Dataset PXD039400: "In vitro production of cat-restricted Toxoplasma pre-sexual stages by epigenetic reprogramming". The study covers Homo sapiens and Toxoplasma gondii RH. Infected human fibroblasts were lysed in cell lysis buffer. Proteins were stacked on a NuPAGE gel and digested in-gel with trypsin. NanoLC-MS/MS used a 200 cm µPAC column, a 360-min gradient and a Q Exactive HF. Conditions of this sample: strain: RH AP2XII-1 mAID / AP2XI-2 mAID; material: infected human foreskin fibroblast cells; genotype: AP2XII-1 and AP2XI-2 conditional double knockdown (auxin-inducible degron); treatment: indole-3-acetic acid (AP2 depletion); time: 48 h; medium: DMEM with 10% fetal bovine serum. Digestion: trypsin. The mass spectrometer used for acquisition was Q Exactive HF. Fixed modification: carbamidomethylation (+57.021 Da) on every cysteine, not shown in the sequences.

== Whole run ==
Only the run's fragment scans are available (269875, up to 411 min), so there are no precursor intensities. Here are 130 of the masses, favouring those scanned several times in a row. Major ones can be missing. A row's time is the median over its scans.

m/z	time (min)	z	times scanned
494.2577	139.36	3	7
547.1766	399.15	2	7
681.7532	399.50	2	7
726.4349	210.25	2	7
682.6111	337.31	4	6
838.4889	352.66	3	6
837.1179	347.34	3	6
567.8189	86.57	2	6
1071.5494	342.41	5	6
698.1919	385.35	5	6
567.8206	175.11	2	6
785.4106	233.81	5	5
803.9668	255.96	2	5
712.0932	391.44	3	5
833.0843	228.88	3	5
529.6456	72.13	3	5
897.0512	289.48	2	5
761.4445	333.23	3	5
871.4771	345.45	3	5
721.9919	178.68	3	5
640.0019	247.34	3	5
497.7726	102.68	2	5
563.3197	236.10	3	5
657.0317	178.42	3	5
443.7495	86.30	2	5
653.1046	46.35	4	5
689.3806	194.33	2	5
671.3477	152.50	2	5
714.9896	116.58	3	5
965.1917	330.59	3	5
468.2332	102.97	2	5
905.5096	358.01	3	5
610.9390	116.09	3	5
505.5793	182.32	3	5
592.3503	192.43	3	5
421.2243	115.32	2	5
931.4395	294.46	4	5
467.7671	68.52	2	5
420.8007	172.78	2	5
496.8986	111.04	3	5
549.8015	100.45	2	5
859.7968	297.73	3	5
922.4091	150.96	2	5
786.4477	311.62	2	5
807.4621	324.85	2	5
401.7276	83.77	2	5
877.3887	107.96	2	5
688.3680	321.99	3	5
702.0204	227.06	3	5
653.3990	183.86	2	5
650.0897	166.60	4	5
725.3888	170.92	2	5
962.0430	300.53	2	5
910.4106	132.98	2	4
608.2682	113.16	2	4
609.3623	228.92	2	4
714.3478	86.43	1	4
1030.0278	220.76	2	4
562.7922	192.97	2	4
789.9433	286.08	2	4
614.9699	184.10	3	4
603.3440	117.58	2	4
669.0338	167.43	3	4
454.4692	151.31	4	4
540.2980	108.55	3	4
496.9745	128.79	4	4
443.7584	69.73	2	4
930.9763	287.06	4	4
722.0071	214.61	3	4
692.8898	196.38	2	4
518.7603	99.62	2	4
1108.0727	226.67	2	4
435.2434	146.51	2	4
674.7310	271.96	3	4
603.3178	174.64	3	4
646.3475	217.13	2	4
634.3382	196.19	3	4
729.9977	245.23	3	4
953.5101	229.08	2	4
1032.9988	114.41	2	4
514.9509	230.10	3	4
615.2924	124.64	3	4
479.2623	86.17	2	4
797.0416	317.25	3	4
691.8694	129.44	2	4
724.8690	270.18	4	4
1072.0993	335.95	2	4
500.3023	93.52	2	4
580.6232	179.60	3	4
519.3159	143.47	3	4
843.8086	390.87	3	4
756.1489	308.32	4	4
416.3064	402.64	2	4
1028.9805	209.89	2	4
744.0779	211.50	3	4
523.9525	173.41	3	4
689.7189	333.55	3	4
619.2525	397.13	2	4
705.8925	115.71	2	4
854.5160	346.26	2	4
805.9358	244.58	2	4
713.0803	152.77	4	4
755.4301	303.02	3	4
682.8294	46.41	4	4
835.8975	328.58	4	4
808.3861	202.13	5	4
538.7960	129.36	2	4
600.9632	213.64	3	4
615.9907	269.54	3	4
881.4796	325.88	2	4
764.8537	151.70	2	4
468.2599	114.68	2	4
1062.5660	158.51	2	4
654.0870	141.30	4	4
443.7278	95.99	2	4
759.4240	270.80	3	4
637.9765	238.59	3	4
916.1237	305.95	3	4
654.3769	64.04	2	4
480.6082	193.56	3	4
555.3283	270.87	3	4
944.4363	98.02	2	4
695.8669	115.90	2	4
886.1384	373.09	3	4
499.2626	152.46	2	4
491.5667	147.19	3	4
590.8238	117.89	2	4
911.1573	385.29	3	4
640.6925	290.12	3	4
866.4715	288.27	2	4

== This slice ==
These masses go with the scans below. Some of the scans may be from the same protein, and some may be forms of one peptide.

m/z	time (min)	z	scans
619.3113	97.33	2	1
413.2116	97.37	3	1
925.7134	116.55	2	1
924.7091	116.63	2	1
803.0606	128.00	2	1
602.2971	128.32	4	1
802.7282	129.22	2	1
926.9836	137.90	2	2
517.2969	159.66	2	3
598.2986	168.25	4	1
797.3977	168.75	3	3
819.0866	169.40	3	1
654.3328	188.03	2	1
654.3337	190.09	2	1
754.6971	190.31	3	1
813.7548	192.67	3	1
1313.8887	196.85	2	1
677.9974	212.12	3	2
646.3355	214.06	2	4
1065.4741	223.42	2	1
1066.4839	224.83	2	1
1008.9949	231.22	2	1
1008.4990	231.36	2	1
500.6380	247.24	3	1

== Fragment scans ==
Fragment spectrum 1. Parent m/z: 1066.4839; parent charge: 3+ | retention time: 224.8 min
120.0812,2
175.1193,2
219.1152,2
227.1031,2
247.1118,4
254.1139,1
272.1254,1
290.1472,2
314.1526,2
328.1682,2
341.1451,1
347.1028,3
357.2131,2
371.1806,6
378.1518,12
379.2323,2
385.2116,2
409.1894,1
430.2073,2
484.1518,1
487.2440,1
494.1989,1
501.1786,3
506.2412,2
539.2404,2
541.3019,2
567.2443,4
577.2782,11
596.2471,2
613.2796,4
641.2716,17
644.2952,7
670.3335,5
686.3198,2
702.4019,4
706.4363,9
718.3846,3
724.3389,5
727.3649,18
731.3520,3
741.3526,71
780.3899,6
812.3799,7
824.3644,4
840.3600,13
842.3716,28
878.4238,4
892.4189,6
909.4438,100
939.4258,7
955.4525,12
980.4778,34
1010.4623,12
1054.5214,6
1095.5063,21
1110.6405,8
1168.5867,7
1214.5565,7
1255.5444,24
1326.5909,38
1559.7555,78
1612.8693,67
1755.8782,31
ID: GFAM(ox)AFPENCPELVAFAACDAPAPPQEDR with an M+3 precursor, 0.85
From: Microneme protein MIC12 (BN1205_109190, B9QP44, Toxoplasma gondii)
Interpreted peaks: y8 (909.4438), y6 (741.3526), y12 (1326.5909), y9 (980.4778), y11 (1255.5444), y10 (1095.5063), b6 (641.2716), b6-CH4SO (577.2782), y5 (644.2952), y7 (812.3799), y8-NH3 (892.4189), y6^2+ (371.1806), y6-NH3 (724.3389), a6 (613.2796), internal PPQED (567.2443), internal ACD (347.1028), internal PENC (501.1786), y1 (175.1193), b5-CH4SO (430.2073), y2 (290.1472), immonium F (120.0812), internal PE (227.1031), b5 (494.1989), internal PEN (341.1451)

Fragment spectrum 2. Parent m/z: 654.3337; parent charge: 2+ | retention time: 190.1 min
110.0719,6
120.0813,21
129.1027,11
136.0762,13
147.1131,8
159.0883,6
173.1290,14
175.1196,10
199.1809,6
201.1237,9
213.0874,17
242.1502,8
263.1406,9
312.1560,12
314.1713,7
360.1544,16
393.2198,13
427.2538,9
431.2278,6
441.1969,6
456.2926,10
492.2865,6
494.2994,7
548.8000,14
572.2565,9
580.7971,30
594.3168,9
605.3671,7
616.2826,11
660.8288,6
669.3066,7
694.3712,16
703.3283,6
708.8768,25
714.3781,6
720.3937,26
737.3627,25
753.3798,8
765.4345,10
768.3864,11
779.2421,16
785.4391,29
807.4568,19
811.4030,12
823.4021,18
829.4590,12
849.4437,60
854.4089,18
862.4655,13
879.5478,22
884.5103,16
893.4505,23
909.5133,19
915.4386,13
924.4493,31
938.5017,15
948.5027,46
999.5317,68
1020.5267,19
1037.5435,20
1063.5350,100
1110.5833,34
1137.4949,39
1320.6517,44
ID: FPDVEDLVM(ox)VK, 0.99
From: Eukaryotic translation initiation factor 2 subunit 1 (BN1205_097260, B9PII8, Toxoplasma gondii)
Interpreted peaks: y9 (1063.5350), y9-CH4SO (999.5317), y7 (849.4437), y8 (948.5027), y10^2+ (580.7971), y7-CH4SO (785.4391), y6 (720.3937), immonium F (120.0813), b3 (360.1544), y8-CH4SO (884.5103), y10-CH4SO^2+ (548.8000), y3 (393.2198), b8 (915.4386), internal PDV (312.1560), y1-H2O (129.1027), y1 (147.1131), internal PDVEDL (669.3066), y5 (605.3671), internal PDVE (441.1969), y4 (492.2865)

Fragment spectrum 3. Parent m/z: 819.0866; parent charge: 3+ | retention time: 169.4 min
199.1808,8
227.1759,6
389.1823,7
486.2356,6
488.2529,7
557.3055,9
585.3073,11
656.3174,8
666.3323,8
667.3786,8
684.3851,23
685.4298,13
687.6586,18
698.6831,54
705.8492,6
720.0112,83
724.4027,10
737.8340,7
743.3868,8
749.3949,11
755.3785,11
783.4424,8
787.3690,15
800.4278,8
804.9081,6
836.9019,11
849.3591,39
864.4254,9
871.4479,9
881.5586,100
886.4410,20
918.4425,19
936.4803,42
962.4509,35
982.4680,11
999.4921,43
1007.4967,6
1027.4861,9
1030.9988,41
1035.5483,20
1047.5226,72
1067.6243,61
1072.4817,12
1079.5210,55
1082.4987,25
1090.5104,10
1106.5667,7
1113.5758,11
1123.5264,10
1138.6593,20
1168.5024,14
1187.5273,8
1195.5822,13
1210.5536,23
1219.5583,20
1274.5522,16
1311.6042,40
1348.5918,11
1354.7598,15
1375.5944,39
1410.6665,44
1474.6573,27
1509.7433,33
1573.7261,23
ID: LIAPPQYVVVTSCYDKELGM(ox)R, 0.99
From: Eukaryotic translation initiation factor 2 subunit 1 (BN1205_097260, B9PII8, Toxoplasma gondii)
Interpreted peaks: y18^3+ (720.0112), y18-CH4SO^2+ (1047.5226), y18^2+ (1079.5210), y12-CH4SO (1410.6665), y17^2+ (1030.9988), y11-CH4SO (1311.6042), y11 (1375.5944), y13-CH4SO (1509.7433), y12 (1474.6573), y10-CH4SO (1210.5536), y13 (1573.7261), y15-CH4SO^2+ (886.4410), y15^2+ (918.4425), y10 (1274.5522), y13^2+ (787.3690), internal PPQYV (585.3073), y6 (749.3949), y16^2+ (982.4680), y14^2+ (836.9019), y9-CH4SO (1123.5264), y5-CH4SO (557.3055), y8 (1027.4861), y7 (864.4254), y7-CH4SO (800.4278), b7 (783.4424), y9 (1187.5273), a2 (199.1808), internal PQYV (488.2529), y12^2+ (737.8340), internal PQY (389.1823), y14-CH4SO^2+ (804.9081), internal PPQY (486.2356), b2 (227.1759)

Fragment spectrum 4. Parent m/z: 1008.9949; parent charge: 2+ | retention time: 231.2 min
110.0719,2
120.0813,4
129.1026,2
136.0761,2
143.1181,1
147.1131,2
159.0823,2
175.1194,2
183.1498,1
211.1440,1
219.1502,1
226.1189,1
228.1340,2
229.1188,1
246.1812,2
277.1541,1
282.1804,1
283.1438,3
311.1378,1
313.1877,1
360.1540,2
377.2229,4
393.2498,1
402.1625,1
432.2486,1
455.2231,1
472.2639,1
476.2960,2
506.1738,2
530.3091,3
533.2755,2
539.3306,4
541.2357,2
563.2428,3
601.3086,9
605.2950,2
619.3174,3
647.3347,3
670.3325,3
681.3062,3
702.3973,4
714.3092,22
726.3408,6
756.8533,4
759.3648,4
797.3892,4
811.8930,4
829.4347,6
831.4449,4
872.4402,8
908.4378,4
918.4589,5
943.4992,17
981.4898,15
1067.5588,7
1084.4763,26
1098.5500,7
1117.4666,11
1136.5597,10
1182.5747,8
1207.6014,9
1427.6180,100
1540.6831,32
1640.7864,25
ID: FYEERFPDVEDLVMVK with an M+1 precursor, 0.85
From: Eukaryotic translation initiation factor 2 subunit 1 (BN1205_097260, B9PII8, Toxoplasma gondii)
Interpreted peaks: b11 (1427.6180), b12 (1540.6831), b8 (1084.4763), b11^2+ (714.3092), y3 (377.2229), immonium F (120.0813), a2 (283.1438), y1 (147.1131), y1-H2O (129.1026), y2 (246.1812), internal FPD (360.1540), immonium Y (136.0761), y4 (476.2960), b2 (311.1378), internal VE (229.1188)

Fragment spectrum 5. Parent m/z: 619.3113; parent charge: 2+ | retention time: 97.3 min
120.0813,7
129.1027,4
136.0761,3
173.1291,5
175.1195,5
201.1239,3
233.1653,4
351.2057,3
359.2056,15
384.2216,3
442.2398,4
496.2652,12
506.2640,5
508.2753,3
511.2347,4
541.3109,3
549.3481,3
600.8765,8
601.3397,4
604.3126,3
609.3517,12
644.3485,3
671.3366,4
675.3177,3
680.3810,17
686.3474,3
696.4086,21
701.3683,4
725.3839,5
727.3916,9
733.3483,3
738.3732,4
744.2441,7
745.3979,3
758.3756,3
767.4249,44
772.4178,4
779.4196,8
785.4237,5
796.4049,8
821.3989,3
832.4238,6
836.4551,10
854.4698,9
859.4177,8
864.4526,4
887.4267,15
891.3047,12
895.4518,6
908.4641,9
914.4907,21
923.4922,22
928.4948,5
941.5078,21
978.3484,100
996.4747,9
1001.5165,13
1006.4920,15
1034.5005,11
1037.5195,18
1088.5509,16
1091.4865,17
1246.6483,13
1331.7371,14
ID: ARVDVWCFGK, 0.90
From: Eukaryotic translation initiation factor 2 subunit 1 (BN1205_097260, B9PII8, Toxoplasma gondii)
Interpreted peaks: a8 (1006.4920), b7 (887.4267), b8 (1034.5005), b6 (727.3916), immonium F (120.0813), y4 (511.2347), b4 (442.2398), y1-H2O (129.1027), b5 (541.3109), y3 (351.2057)

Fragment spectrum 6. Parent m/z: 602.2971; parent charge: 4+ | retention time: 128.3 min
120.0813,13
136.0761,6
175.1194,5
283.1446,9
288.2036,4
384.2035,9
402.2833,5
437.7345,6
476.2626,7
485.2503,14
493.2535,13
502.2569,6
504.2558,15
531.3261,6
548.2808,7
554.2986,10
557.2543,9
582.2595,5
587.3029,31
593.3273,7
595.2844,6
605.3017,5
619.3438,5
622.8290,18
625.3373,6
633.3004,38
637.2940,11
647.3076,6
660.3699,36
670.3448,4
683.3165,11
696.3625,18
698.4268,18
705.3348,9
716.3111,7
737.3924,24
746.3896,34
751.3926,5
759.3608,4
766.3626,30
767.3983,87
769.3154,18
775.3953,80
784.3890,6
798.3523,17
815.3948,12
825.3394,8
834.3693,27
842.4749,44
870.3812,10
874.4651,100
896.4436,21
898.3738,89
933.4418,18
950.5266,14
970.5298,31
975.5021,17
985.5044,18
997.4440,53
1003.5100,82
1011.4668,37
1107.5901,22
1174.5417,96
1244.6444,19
ID: EAAM(ox)RPDEVFAGLEVDEEVRK, 0.90
From: Eukaryotic translation initiation factor 2 subunit 1 (BN1205_097260, B9PII8, Toxoplasma gondii)
Interpreted peaks: y7 (874.4651), b8-H2O (898.3738), y8 (1003.5100), y6 (775.3953), b9-H2O (997.4440), y5 (660.3699), y11 (1244.6444), y8-H2O (985.5044), y12^2+ (696.3625), y11^2+ (622.8290), y8-H2O^2+ (493.2535), immonium F (120.0813), b5-H2O (557.2543), y8^2+ (502.2569), y7^2+ (437.7345), y4 (531.3261), y3 (402.2833)

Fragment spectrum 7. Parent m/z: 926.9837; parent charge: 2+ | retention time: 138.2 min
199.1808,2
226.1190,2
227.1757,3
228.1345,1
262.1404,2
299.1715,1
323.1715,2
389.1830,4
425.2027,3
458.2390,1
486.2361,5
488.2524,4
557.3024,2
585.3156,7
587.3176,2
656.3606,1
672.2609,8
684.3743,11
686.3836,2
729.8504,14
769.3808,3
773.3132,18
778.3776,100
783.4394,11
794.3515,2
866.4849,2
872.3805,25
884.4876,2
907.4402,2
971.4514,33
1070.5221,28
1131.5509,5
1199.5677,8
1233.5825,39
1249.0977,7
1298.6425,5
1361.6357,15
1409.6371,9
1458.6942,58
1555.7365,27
Relative to scan 3, the neutral mass is about 602.29 Da lighter. Shared peaks include that scan's b2 and b7. Moved by the same mass: that scan's y7 to 262.1404 (y2 here), y8 to 425.2027 (y3 here), y10 to 672.2609 (y5 here), y11 to 773.3132 (y6 here), y12 to 872.3805 (y7 here).
ID: LIAPPQYVVVTSCYDK, 0.99
From: Eukaryotic translation initiation factor 2 subunit 1 (BN1205_097260, B9PII8, Toxoplasma gondii)
Interpreted peaks: y13^2+ (778.3776), y12 (1458.6942), y10 (1233.5825), y8 (971.4514), y9 (1070.5221), y13 (1555.7365), y7 (872.3805), y6 (773.3132), y11 (1361.6357), y12^2+ (729.8504), internal PPQYVV (684.3743), b7 (783.4394), y5 (672.2609), internal PPQY (486.2361), internal PQY (389.1830), internal PQYV (488.2524), b2 (227.1757), y3 (425.2027), internal PQ (226.1190), a2 (199.1808), internal PQYVV (587.3176), internal PPQ (323.1715), y2 (262.1404), internal PQYVVV (686.3836)

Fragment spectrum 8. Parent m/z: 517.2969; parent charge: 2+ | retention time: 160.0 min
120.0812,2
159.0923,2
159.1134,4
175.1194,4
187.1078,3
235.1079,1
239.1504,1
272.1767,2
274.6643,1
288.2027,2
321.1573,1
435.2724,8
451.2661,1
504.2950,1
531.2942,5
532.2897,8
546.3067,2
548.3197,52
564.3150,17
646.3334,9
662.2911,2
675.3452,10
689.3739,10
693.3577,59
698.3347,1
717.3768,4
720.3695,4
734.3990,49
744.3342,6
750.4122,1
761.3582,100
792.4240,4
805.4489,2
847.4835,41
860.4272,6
ID: SVIWPLYR, 0.99
From: Eukaryotic translation initiation factor 2 subunit 1 (BN1205_097260, B9PII8, Toxoplasma gondii)
Interpreted peaks: y4 (548.3197), y5 (734.3990), y6 (847.4835), y4-NH3 (531.2942), y1 (175.1194), a2 (159.1134), y5-NH3 (717.3768), b2 (187.1078), immonium W (159.0923), y2-NH3 (321.1573), y3 (451.2661), y4^2+ (274.6643)

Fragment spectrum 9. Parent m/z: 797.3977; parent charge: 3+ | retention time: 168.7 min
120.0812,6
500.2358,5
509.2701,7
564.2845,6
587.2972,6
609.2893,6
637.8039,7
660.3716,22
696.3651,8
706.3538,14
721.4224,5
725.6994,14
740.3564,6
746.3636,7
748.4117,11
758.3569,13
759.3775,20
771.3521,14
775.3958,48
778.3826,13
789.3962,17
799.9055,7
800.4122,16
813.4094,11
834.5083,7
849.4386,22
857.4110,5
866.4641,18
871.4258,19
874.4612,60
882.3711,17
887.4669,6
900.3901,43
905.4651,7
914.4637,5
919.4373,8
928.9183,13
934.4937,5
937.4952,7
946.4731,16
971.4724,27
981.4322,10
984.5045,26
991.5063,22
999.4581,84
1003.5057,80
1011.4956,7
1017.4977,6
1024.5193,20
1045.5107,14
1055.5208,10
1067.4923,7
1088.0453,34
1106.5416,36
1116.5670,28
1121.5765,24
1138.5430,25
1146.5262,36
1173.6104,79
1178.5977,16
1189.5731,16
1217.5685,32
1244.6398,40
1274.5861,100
Compared with scan 6, this peptide measures about 15.99 Da lighter. The peaks in common include that scan's y5, y6, y7, y8, y11 and y12^2+.
ID: EAAMRPDEVFAGLEVDEEVRK, 0.99
From: Eukaryotic translation initiation factor 2 subunit 1 (BN1205_097260, B9PII8, Toxoplasma gondii)
Interpreted peaks: b12 (1274.5861), b9 (999.4581), y8 (1003.5057), y10 (1173.6104), y7 (874.4612), y6 (775.3958), b8 (900.3901), y11 (1244.6398), b10 (1146.5262), b11 (1217.5685), y5 (660.3716), b8-H2O (882.3711), a11 (1189.5731), b7 (771.3521), y6-NH3 (758.3569), b9-H2O (981.4322), y12^2+ (696.3651), b12^2+ (637.8039), immonium F (120.0812), b11^2+ (609.2893), b9^2+ (500.2358)

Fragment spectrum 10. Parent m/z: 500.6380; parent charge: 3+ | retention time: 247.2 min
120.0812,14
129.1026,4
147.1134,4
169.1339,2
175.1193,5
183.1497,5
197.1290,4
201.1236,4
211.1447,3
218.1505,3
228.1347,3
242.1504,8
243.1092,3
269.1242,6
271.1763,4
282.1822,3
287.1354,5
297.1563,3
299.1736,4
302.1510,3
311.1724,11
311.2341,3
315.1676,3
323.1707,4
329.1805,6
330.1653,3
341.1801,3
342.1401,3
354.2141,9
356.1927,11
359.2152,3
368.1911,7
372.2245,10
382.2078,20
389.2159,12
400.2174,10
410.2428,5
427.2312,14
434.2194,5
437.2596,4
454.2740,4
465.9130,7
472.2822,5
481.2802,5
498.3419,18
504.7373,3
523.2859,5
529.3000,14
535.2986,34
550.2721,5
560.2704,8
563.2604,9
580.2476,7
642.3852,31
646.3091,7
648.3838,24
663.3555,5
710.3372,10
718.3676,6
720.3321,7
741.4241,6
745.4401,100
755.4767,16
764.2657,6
ID: KAITDLLPLFVNR, 0.99
From: Poly(A)-specific ribonuclease PARN (BN1205_021590, A0A0F7V2M7, Toxoplasma gondii)
Interpreted peaks: y6 (745.4401), y4 (535.2986), b6 (642.3852), y5 (648.3838), b7 (755.4767), immonium F (120.0812), b5 (529.3000), y1 (175.1193), internal LP-CO (183.1497), internal LP (211.1447), internal ITD (330.1653)

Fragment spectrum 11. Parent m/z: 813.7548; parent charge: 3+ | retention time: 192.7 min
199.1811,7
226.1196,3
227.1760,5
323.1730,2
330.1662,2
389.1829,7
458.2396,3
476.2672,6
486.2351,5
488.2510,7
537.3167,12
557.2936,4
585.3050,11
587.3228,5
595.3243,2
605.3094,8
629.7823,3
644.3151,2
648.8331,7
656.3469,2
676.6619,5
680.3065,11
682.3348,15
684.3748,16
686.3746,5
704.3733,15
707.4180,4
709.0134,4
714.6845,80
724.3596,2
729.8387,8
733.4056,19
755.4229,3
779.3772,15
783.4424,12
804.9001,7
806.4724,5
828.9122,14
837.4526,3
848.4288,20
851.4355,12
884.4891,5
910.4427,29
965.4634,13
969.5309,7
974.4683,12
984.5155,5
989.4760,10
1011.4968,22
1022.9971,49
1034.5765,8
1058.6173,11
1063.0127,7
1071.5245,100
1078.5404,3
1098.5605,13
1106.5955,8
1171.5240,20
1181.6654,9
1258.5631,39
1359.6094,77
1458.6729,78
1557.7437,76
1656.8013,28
Against scan 3, this peptide measures about 16.00 Da lighter. Recurring here: that scan's b2 and b7. Shifted by that mass: scan 3's y6 to 733.4056, y7 to 848.4288, y8 to 1011.4968, y9 to 1171.5240, y10 to 1258.5631.
ID: LIAPPQYVVVTSCYDKELGMR, 0.99
From: Eukaryotic translation initiation factor 2 subunit 1 (BN1205_097260, B9PII8, Toxoplasma gondii)
Interpreted peaks: y18^2+ (1071.5245), y18^3+ (714.6845), y12 (1458.6729), y11 (1359.6094), y13 (1557.7437), y17^2+ (1022.9971), y10 (1258.5631), y15^2+ (910.4427), y14 (1656.8013), y8 (1011.4968), y9 (1171.5240), y7 (848.4288), y6 (733.4056), internal PPQYVV (684.3748), y13^2+ (779.3772), y14^2+ (828.9122), y16-H2O^2+ (965.4634), b7 (783.4424), y16^2+ (974.4683), internal PPQYV (585.3050), y11^2+ (680.3065), y5 (605.3094), y12^2+ (729.8387), y18-NH3^2+ (1063.0127), internal PQY (389.1829), a2 (199.1811), internal PQYV (488.2510), y4 (476.2672), internal PPQY (486.2351), b2 (227.1760), internal PQYVV (587.3228), internal PQ (226.1196), y10^2+ (629.7823), internal PPQ (323.1730)

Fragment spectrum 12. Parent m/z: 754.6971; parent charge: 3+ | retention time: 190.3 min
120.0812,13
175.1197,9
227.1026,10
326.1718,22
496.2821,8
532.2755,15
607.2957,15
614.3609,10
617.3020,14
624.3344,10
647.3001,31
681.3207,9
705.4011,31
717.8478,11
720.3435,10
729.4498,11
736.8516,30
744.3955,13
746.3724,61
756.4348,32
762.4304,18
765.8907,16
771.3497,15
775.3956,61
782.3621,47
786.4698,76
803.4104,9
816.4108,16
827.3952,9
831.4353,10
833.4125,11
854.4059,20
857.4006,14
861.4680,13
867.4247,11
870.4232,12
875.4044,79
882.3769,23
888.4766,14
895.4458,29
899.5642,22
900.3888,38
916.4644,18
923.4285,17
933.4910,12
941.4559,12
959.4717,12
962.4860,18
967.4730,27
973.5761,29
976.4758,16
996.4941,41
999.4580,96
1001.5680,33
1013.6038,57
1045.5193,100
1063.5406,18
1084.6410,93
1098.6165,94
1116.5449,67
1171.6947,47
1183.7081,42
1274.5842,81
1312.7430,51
Relative to scan 9, this peptide measures about 128.10 Da lighter. The peaks in common include that scan's b7, b8, b9 and b12. Shifted by that mass: scan 9's y5 to 532.2755 (y4 here), y6 to 647.3001 (y5 here), y7 to 746.3724 (y6 here), y8 to 875.4044 (y7 here), y10 to 1045.5193 (y9 here).
ID: EAAMRPDEVFAGLEVDEEVR, 0.99
From: Eukaryotic translation initiation factor 2 subunit 1 (BN1205_097260, B9PII8, Toxoplasma gondii)
Interpreted peaks: y9 (1045.5193), b9 (999.4580), b12 (1274.5842), y7 (875.4044), y10 (1116.5449), y6 (746.3724), b8 (900.3888), y5 (647.3001), b8-H2O (882.3769), y4 (532.2755), b7 (771.3497), y7-H2O (857.4006), immonium F (120.0812), y1 (175.1197)
Likely interfering peptide: VPEVANLGLDVVGVK (2+), giving b3 (326.1718), y7 (729.4498), y8 (786.4698), y10 (1013.6038), y11 (1084.6410), y12 (1183.7081), y13 (1312.7430)

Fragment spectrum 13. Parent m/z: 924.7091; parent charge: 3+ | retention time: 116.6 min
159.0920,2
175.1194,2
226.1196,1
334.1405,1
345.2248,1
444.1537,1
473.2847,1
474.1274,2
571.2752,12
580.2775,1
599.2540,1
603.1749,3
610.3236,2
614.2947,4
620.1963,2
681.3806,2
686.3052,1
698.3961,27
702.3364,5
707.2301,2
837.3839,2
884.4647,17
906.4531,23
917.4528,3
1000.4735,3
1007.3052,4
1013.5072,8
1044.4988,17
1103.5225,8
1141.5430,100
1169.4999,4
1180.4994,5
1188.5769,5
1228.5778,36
ID: QCSDESCSAFGEWSPCGEPQQGLR, 0.90
From: Microneme protein MIC12 (BN1205_109190, B9QP44, Toxoplasma gondii)
Interpreted peaks: y10 (1141.5430), y11 (1228.5778), y6 (698.3961), y8 (884.4647), y9 (1044.4988), y10^2+ (571.2752), b5-NH3 (603.1749), immonium W (159.0920), b6 (707.2301), b5 (620.1963), b4-NH3 (474.1274), y1 (175.1194), y4 (473.2847), y3 (345.2248), internal PCGE (444.1537), internal FGE (334.1405), internal PQ (226.1196)

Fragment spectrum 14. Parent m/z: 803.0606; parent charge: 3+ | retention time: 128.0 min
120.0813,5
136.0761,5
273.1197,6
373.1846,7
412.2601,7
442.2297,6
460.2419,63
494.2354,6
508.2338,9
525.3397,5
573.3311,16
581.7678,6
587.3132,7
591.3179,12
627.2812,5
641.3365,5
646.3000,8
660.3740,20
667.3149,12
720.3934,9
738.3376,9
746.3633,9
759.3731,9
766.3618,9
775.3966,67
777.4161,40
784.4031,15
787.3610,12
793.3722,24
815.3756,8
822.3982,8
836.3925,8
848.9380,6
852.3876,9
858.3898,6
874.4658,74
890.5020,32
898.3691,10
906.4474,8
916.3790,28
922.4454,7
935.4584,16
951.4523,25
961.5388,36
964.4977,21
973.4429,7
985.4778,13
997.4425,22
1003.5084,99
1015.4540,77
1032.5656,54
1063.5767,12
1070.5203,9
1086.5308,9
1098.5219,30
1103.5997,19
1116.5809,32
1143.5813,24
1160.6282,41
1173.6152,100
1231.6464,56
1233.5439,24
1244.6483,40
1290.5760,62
ID: EAAM(ox)RPDEVFAGLEVDEEVRK with an M+1 precursor, 0.90
From: Eukaryotic translation initiation factor 2 subunit 1 (BN1205_097260, B9PII8, Toxoplasma gondii)
Interpreted peaks: y10 (1173.6152), y8 (1003.5084), b9 (1015.4540), y7 (874.4658), y6 (775.3966), b12 (1290.5760), y11 (1244.6483), y9 (1116.5809), b10-CH4SO (1098.5219), b8 (916.3790), b9-CH4SO (951.4523), b11 (1233.5439), b9-H2O (997.4425), y5 (660.3740), y8-H2O (985.4778), b8-H2O (898.3691), b8-CH4SO (852.3876), b9^2+ (508.2338), y10^2+ (587.3132), b10^2+ (581.7678), immonium F (120.0813)

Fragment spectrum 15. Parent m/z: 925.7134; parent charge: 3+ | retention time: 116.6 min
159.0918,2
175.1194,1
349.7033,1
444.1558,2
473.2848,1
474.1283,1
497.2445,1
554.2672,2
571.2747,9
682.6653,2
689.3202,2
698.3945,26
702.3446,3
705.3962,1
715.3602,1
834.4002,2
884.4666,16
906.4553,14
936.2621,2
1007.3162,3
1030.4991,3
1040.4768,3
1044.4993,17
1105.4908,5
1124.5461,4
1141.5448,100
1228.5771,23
ID: QCSDESCSAFGEWSPCGEPQQGLR with an M+3 precursor, 0.90
From: Microneme protein MIC12 (BN1205_109190, B9QP44, Toxoplasma gondii)
Interpreted peaks: y10 (1141.5448), y6 (698.3945), y11 (1228.5771), y9 (1044.4993), y8 (884.4666), y10^2+ (571.2747), b9-H2O (1007.3162), internal PCGE (444.1558), immonium W (159.0918), y4 (473.2848), y1 (175.1194), b4-NH3 (474.1283), y6^2+ (349.7033)

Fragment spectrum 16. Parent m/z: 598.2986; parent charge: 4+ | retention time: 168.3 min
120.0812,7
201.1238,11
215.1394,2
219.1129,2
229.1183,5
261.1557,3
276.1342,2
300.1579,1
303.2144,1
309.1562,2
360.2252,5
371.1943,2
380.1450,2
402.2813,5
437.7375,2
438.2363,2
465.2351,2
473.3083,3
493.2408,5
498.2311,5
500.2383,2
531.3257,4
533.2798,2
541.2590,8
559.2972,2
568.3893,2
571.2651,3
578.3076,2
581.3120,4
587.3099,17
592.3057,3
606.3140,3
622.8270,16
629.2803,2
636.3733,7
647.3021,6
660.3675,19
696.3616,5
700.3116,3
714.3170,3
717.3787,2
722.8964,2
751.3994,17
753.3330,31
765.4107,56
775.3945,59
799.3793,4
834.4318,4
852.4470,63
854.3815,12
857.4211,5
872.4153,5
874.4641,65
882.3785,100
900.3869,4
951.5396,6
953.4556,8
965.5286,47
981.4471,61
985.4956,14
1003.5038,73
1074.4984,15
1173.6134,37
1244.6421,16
Same neutral mass as scan 9, at another charge and at about the same time. Recurring here: that scan's b8, y5, y6, y7, y8, y10, y11 and y12^2+.
ID: EAAMRPDEVFAGLEVDEEVRK, 0.99
From: Eukaryotic translation initiation factor 2 subunit 1 (BN1205_097260, B9PII8, Toxoplasma gondii)
Interpreted peaks: b8-H2O (882.3785), y8 (1003.5038), y7 (874.4641), b9-H2O (981.4471), y6 (775.3945), y10 (1173.6134), b7-H2O (753.3330), y5 (660.3675), y10^2+ (587.3099), y11 (1244.6421), y11^2+ (622.8270), y8-H2O (985.4956), internal EV-CO (201.1238), b5-H2O (541.2590), immonium F (120.0812), internal EV (229.1183), y12^2+ (696.3616), internal RPDE (498.2311), y3 (402.2813), b8 (900.3869), y4 (531.3257), b12-NH3^2+ (629.2803), internal FAG (276.1342), y7^2+ iso1 (438.2363), y10-H2O^2+ (578.3076), internal AGLE (371.1943), y7^2+ (437.7375), internal FA (219.1129), y2 (303.2144), internal GLE (300.1579)

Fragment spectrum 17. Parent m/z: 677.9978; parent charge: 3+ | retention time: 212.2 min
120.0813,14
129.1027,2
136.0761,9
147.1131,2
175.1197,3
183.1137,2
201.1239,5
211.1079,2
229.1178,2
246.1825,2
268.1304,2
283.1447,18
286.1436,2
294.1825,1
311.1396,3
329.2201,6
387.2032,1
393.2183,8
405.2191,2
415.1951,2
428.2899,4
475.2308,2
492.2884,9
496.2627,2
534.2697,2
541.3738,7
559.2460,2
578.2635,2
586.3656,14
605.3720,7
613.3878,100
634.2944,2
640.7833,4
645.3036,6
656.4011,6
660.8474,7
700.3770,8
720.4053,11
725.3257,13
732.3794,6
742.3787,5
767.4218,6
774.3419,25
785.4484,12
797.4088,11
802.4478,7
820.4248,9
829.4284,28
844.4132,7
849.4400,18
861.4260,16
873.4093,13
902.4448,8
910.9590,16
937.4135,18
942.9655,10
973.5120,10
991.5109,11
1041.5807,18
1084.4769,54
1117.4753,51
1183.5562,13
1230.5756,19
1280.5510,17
Relative to scan 2, this peptide measures about 724.32 Da heavier. The peaks in common include that scan's y1, y3, y4, y5, y6 and y7. Moved by the same mass, divided by the ion's charge: scan 2's b3 to 1084.4769 (b8 here), y10^2+ to 942.9655 (y15^2+ here).
ID: FYEERFPDVEDLVM(ox)VK, 0.99
From: Eukaryotic translation initiation factor 2 subunit 1 (BN1205_097260, B9PII8, Toxoplasma gondii)
Interpreted peaks: b8 (1084.4769), y14-CH4SO^2+ (829.4284), a2 (283.1447), y7 (849.4400), y14^2+ (861.4260), y15-CH4SO^2+ (910.9590), immonium F (120.0813), b9 (1183.5562), b5 (725.3257), y7-CH4SO (785.4484), y6 (720.4053), y15^2+ (942.9655), y4 (492.2884), immonium Y (136.0761), y3 (393.2183), y5 (605.3720), y5-CH4SO (541.3738), y12^2+ (732.3794), y3-CH4SO (329.2201), y6-CH4SO (656.4011), y4-CH4SO (428.2899), b2 (311.1396), y1 (147.1131), y1-H2O (129.1027), internal EER (415.1951), y2 (246.1825)

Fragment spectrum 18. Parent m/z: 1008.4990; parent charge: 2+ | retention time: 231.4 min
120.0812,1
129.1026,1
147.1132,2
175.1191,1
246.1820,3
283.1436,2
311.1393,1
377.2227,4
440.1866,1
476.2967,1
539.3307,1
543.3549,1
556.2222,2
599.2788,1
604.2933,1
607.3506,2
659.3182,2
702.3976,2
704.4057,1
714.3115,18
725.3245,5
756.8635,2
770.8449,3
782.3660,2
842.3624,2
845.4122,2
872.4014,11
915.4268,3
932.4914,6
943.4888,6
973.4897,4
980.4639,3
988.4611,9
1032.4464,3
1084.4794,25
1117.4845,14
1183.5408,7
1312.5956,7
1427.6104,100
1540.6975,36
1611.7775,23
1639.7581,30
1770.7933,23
Against scan 17, the neutral mass is about 15.99 Da lighter. Shared peaks include that scan's b2, b5, b8, b9, y1 and y2. Moved by the same mass: that scan's y3 to 377.2227, y4 to 476.2967, y6 to 704.4057.
ID: FYEERFPDVEDLVMVK, 0.99
From: Eukaryotic translation initiation factor 2 subunit 1 (BN1205_097260, B9PII8, Toxoplasma gondii)
Interpreted peaks: b11 (1427.6104), b12 (1540.6975), b13 (1639.7581), b8 (1084.4794), a13 (1611.7775), b14 (1770.7933), b11^2+ (714.3115), b6 (872.4014), b10 (1312.5956), b9 (1183.5408), b5 (725.3245), y3 (377.2227), b12^2+ (770.8449), y2 (246.1820), a2 (283.1436), internal PDVED (556.2222), y1 (147.1132), b3 (440.1866), y6 (704.4057), immonium F (120.0812), b2 (311.1393), y4 (476.2967), y1-H2O (129.1026)

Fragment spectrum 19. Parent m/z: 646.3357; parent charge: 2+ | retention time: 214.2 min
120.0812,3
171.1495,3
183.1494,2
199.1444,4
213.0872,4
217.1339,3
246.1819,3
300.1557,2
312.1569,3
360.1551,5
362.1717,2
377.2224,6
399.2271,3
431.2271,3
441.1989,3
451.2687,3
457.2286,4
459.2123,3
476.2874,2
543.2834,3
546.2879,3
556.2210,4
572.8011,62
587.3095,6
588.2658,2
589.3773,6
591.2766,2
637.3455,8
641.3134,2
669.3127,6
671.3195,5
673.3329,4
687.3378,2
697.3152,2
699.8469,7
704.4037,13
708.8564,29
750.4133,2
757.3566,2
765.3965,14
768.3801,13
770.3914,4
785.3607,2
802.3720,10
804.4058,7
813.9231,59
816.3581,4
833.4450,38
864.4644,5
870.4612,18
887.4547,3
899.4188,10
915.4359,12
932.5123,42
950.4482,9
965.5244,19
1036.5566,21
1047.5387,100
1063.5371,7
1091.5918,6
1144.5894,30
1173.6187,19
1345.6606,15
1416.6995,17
Relative to scan 2, the neutral mass is about 16.00 Da lighter. Recurring here: that scan's b3 and b8. Shifted by that mass: that scan's y3 to 377.2224, y4 to 476.2874, y5 to 589.3773, y6 to 704.4037, y7 to 833.4450.
ID: FPDVEDLVMVK, 0.99
From: Eukaryotic translation initiation factor 2 subunit 1 (BN1205_097260, B9PII8, Toxoplasma gondii)
Interpreted peaks: y9 (1047.5387), y10^2+ (572.8011), y8 (932.5123), y7 (833.4450), y10 (1144.5894), y6 (704.4037), b8 (915.4359), y3 (377.2224), y5 (589.3773), internal PDVEDL (669.3127), b3 (360.1551), internal PD (213.0872), internal PDVED (556.2210), internal VEDL (457.2286), immonium F (120.0812), a8 (887.4547), a2 (217.1339), internal PDVE (441.1989), internal PDV (312.1569), y2 (246.1819), y4 (476.2874), b5 (588.2658)

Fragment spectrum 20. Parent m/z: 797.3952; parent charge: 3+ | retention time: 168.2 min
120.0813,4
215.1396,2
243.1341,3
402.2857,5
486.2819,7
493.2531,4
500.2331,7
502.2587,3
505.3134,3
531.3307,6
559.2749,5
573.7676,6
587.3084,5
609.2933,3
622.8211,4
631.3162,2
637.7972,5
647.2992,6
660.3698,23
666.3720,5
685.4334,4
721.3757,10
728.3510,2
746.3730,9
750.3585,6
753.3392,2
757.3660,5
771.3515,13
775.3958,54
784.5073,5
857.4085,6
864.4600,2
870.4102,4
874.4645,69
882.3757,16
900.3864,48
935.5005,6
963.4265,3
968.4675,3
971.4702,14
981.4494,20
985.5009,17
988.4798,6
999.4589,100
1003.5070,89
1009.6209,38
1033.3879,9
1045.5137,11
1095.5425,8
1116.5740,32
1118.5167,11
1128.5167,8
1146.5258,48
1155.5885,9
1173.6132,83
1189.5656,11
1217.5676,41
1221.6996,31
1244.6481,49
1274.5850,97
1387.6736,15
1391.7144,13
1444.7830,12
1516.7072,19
The same neutral mass as scan 16, in a different charge state and at about the same time. The peaks in common include that scan's y5, y6, y7, y8, y10, y10^2+, y11 and y11^2+.
ID: EAAMRPDEVFAGLEVDEEVRK, 0.99
From: Eukaryotic translation initiation factor 2 subunit 1 (BN1205_097260, B9PII8, Toxoplasma gondii)
Interpreted peaks: b9 (999.4589), b12 (1274.5850), y8 (1003.5070), y10 (1173.6132), y7 (874.4645), y6 (775.3958), y11 (1244.6481), b10 (1146.5258), b8 (900.3864), b11 (1217.5676), y9 (1116.5740), y5 (660.3698), b9-H2O (981.4494), b14 (1516.7072), y8-H2O (985.5009), b8-H2O (882.3757), b13 (1387.6736), a9 (971.4702), b7 (771.3515), y12 (1391.7144), a11 (1189.5656), y10-H2O (1155.5885), y19^2+ (1095.5425), b10-H2O (1128.5167), b9^2+ (500.2331), b10^2+ (573.7676), y4 (531.3307), b14-NH3^2+ (750.3585), b16-NH3^2+ (857.4085), b12^2+ (637.7972), b5 (559.2749), y10^2+ (587.3084), y3 (402.2857), immonium F (120.0813), y8-H2O^2+ (493.2531), y11^2+ (622.8211), y8^2+ (502.2587), internal LE (243.1341), b11^2+ (609.2933), b7-H2O (753.3392), internal LE-CO (215.1396)

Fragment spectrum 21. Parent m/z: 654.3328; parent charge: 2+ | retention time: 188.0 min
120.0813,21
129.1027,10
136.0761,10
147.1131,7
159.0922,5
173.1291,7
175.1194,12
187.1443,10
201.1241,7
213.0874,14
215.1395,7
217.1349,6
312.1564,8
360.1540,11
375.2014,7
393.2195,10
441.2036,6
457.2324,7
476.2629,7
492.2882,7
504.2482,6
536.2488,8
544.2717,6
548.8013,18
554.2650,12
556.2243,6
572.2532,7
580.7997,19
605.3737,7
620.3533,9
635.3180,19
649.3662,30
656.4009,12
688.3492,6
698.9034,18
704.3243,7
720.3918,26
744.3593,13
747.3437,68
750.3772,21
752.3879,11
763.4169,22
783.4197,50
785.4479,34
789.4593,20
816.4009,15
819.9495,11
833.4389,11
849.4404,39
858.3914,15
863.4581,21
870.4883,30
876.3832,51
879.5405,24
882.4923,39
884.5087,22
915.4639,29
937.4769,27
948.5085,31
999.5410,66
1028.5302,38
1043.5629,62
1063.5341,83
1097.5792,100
Same precursor as scan 2, but 2 min earlier. The peaks in common include that scan's y3, y4, y5, y6, y7, y8, y9 and y10^2+.
ID: FPDVEDLVM(ox)VK, 0.99
From: Eukaryotic translation initiation factor 2 subunit 1 (BN1205_097260, B9PII8, Toxoplasma gondii)
Interpreted peaks: y9 (1063.5341), y9-CH4SO (999.5410), y7 (849.4404), y8 (948.5085), b8 (915.4639), y6 (720.3918), y8-CH4SO (884.5087), immonium F (120.0813), y10^2+ (580.7997), y10-CH4SO^2+ (548.8013), y6-CH4SO (656.4009), b3 (360.1540), y3 (393.2195), y1-H2O (129.1027), internal PDV (312.1564), y4 (492.2882), internal VEDL (457.2324), y1 (147.1131), y5 (605.3737), a2 (217.1349), internal PDVED (556.2243)

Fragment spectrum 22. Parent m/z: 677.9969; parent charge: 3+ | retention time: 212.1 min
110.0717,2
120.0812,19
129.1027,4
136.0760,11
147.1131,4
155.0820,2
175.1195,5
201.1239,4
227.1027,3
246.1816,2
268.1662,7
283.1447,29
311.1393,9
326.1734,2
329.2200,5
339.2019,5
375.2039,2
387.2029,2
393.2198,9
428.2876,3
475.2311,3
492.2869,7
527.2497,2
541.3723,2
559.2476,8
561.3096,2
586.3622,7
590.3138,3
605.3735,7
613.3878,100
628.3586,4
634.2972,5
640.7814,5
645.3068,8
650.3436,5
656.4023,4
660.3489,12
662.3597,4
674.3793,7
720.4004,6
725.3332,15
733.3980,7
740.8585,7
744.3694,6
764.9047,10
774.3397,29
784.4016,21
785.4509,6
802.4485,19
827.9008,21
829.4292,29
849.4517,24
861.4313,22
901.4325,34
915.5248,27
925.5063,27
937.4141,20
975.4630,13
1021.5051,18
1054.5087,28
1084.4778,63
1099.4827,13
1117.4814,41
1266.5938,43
Same precursor as scan 17 and at about the same time. Recurring here: scan 17's y1, y2, y3, y4, y5, y6, y7 and y14^2+.
ID: FYEERFPDVEDLVM(ox)VK, 0.99
From: Eukaryotic translation initiation factor 2 subunit 1 (BN1205_097260, B9PII8, Toxoplasma gondii)
Interpreted peaks: b8 (1084.4778), a2 (283.1447), y14-CH4SO^2+ (829.4292), y7 (849.4517), y14^2+ (861.4313), immonium F (120.0812), b5 (725.3332), immonium Y (136.0760), b2 (311.1393), y3 (393.2198), y4 (492.2869), y5 (605.3735), y6 (720.4004), y3-CH4SO (329.2200), y6-CH4SO (656.4023), y1-H2O (129.1027), y1 (147.1131), y4-CH4SO (428.2876), y5-CH4SO (541.3723), y2 (246.1816)

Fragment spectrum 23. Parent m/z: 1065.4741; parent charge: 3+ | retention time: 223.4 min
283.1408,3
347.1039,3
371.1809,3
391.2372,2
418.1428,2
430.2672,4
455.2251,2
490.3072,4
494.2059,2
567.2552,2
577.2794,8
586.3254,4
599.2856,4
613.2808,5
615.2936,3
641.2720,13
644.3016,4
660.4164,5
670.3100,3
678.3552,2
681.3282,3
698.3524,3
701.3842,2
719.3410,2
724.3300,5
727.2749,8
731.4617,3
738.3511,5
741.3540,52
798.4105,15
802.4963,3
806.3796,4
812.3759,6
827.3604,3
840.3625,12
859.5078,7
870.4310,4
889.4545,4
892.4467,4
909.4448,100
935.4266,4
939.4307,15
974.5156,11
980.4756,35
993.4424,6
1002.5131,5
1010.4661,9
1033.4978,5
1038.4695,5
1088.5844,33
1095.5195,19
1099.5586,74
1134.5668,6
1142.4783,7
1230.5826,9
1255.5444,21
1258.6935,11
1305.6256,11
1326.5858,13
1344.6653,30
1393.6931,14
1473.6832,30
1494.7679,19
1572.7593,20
ID: GFAM(ox)AFPENCPELVAFAACDAPAPPQEDR, 0.90
From: Microneme protein MIC12 (BN1205_109190, B9QP44, Toxoplasma gondii)
Interpreted peaks: y8 (909.4448), y6 (741.3540), y9 (980.4756), y11 (1255.5444), y10 (1095.5195), y12 (1326.5858), b6 (641.2720), internal PENCPE (727.2749), b6-CH4SO (577.2794), y7 (812.3759), y6-NH3 (724.3300), a6 (613.2808), y5 (644.3016), y6^2+ (371.1809), internal ACD (347.1039), b5 (494.2059), internal AACD (418.1428), y8^2+ (455.2251)

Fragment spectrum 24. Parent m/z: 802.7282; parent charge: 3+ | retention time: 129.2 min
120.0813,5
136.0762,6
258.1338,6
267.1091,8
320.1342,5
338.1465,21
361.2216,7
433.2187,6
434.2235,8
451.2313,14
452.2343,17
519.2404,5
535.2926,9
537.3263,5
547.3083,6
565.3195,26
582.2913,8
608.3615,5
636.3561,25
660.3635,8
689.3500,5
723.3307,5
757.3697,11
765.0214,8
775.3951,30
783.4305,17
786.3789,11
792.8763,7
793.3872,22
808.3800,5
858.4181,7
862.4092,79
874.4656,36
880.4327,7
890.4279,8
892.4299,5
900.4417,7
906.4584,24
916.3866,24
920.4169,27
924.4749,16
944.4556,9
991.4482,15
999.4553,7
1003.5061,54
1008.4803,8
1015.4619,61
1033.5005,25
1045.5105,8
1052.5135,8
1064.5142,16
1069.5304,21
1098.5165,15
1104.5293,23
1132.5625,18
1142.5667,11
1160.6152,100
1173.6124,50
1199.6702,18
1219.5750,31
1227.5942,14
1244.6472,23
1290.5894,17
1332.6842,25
Same neutral mass as scan 6, at another charge. Shared peaks include that scan's y5, y6, y7, y8 and y11.
ID: EAAM(ox)RPDEVFAGLEVDEEVRK, 0.90
From: Eukaryotic translation initiation factor 2 subunit 1 (BN1205_097260, B9PII8, Toxoplasma gondii)
Interpreted peaks: b9 (1015.4619), y8 (1003.5061), y10 (1173.6124), y7 (874.4656), y6 (775.3951), b8 (916.3866), y11 (1244.6472), b12 (1290.5894), b10-CH4SO (1098.5165), y5 (660.3635), immonium F (120.0813)

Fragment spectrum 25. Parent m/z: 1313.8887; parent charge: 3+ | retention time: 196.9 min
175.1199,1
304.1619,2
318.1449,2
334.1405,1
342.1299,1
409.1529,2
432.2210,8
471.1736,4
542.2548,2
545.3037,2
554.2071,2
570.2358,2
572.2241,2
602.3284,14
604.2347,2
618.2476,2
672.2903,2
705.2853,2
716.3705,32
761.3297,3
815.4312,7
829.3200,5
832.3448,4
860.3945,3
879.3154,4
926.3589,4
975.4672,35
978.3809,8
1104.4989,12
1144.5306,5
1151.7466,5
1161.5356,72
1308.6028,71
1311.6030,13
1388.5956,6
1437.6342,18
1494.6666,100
ID: FCTPDEEVGSDVSTDVASECGSLGEFGECVNGLQER with an M+3 precursor, 0.90
From: Microneme protein MIC12 (BN1205_109190, B9QP44, Toxoplasma gondii)
Interpreted peaks: y13 (1494.6666), y10 (1161.5356), y11 (1308.6028), y8 (975.4672), y6 (716.3705), y12 (1437.6342), y5 (602.3284), y9 (1104.4989), b8 (978.3809), y3 (432.2210), y7 (815.4312), internal PDEE (471.1736), b7 (879.3154), y2 (304.1619), b3 (409.1529), y4 (545.3037), internal PDE (342.1299), y1 (175.1199), internal GEF (334.1405)

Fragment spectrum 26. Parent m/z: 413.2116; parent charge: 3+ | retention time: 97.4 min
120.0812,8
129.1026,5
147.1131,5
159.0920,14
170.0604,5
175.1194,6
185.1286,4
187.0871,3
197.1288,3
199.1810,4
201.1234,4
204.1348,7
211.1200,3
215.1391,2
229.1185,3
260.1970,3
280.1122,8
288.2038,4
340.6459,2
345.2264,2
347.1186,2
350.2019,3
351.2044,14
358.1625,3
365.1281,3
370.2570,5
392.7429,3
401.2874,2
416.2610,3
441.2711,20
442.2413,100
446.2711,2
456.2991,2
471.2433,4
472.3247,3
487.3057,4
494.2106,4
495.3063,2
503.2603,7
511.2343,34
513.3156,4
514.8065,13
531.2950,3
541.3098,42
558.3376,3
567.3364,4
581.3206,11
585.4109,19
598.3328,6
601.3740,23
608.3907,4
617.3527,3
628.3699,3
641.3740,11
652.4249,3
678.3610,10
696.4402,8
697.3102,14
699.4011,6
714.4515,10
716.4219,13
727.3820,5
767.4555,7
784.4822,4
The same neutral mass as scan 5, in a different charge state and at about the same time. Recurring here: scan 5's b4, b5, y3 and y4.
ID: ARVDVWCFGK, 0.99
From: Eukaryotic translation initiation factor 2 subunit 1 (BN1205_097260, B9PII8, Toxoplasma gondii)
Interpreted peaks: b4 (442.2413), b5 (541.3098), y4 (511.2343), y5 (697.3102), immonium W (159.0920), y3 (351.2044), immonium F (120.0812), y2 (204.1348), y1-H2O (129.1026), y1 (147.1131), a5 (513.3156), y4-NH3 (494.2106), internal CFG (365.1281), b2-NH3 (211.1200), y5-NH3^2+ (340.6459), internal WC (347.1186)

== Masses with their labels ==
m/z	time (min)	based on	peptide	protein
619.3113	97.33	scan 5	ARVDVWCFGK	Eukaryotic translation initiation factor 2 subunit 1 (B9PII8)
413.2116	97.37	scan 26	ARVDVWCFGK	Eukaryotic translation initiation factor 2 subunit 1 (B9PII8)
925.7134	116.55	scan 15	QCSDESCSAFGEWSPCGEPQQGLR with an M+3 precursor	Microneme protein MIC12 (B9QP44)
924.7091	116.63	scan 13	QCSDESCSAFGEWSPCGEPQQGLR	Microneme protein MIC12 (B9QP44)
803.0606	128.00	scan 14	EAAM(ox)RPDEVFAGLEVDEEVRK with an M+1 precursor	Eukaryotic translation initiation factor 2 subunit 1 (B9PII8)
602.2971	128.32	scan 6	EAAM(ox)RPDEVFAGLEVDEEVRK	Eukaryotic translation initiation factor 2 subunit 1 (B9PII8)
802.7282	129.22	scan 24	EAAM(ox)RPDEVFAGLEVDEEVRK	Eukaryotic translation initiation factor 2 subunit 1 (B9PII8)
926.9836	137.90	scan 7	LIAPPQYVVVTSCYDK	Eukaryotic translation initiation factor 2 subunit 1 (B9PII8)
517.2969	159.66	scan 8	SVIWPLYR	Eukaryotic translation initiation factor 2 subunit 1 (B9PII8)
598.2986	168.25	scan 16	EAAMRPDEVFAGLEVDEEVRK	Eukaryotic translation initiation factor 2 subunit 1 (B9PII8)
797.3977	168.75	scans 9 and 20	EAAMRPDEVFAGLEVDEEVRK	Eukaryotic translation initiation factor 2 subunit 1 (B9PII8)
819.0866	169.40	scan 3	LIAPPQYVVVTSCYDKELGM(ox)R	Eukaryotic translation initiation factor 2 subunit 1 (B9PII8)
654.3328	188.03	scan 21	FPDVEDLVM(ox)VK	Eukaryotic translation initiation factor 2 subunit 1 (B9PII8)
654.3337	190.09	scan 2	FPDVEDLVM(ox)VK	Eukaryotic translation initiation factor 2 subunit 1 (B9PII8)
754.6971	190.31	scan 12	EAAMRPDEVFAGLEVDEEVR	Eukaryotic translation initiation factor 2 subunit 1 (B9PII8)
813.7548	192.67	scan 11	LIAPPQYVVVTSCYDKELGMR	Eukaryotic translation initiation factor 2 subunit 1 (B9PII8)
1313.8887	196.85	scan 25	FCTPDEEVGSDVSTDVASECGSLGEFGECVNGLQER with an M+3 precursor	Microneme protein MIC12 (B9QP44)
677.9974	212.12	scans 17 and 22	FYEERFPDVEDLVM(ox)VK	Eukaryotic translation initiation factor 2 subunit 1 (B9PII8)
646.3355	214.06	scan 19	FPDVEDLVMVK	Eukaryotic translation initiation factor 2 subunit 1 (B9PII8)
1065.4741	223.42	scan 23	GFAM(ox)AFPENCPELVAFAACDAPAPPQEDR	Microneme protein MIC12 (B9QP44)
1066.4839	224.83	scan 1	GFAM(ox)AFPENCPELVAFAACDAPAPPQEDR with an M+3 precursor	Microneme protein MIC12 (B9QP44)
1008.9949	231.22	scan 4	FYEERFPDVEDLVMVK with an M+1 precursor	Eukaryotic translation initiation factor 2 subunit 1 (B9PII8)
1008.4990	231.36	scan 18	FYEERFPDVEDLVMVK	Eukaryotic translation initiation factor 2 subunit 1 (B9PII8)
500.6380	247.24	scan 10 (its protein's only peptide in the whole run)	KAITDLLPLFVNR	Poly(A)-specific ribonuclease PARN (A0A0F7V2M7) (rests on one peptide)

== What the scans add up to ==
- Scans 1, 13, 15, 23 and 25: 3 peptides of Microneme protein MIC12 (BN1205_109190, B9QP44, Toxoplasma gondii). These scans cover residues 1636-1664, 1699-1734 and 1747-1770 of its 2161 residues.
- Scans 2, 3, 4, 5, 6, 7, 8, 9, 11, 12, 14, 16, 17, 18, 19, 20, 21, 22, 24 and 26: 8 peptides of Eukaryotic translation initiation factor 2 subunit 1 (BN1205_097260, B9PII8, Toxoplasma gondii). These scans cover residues 27-42, 148-155, 166-186, 205-214 and 241-261 of its 347 residues.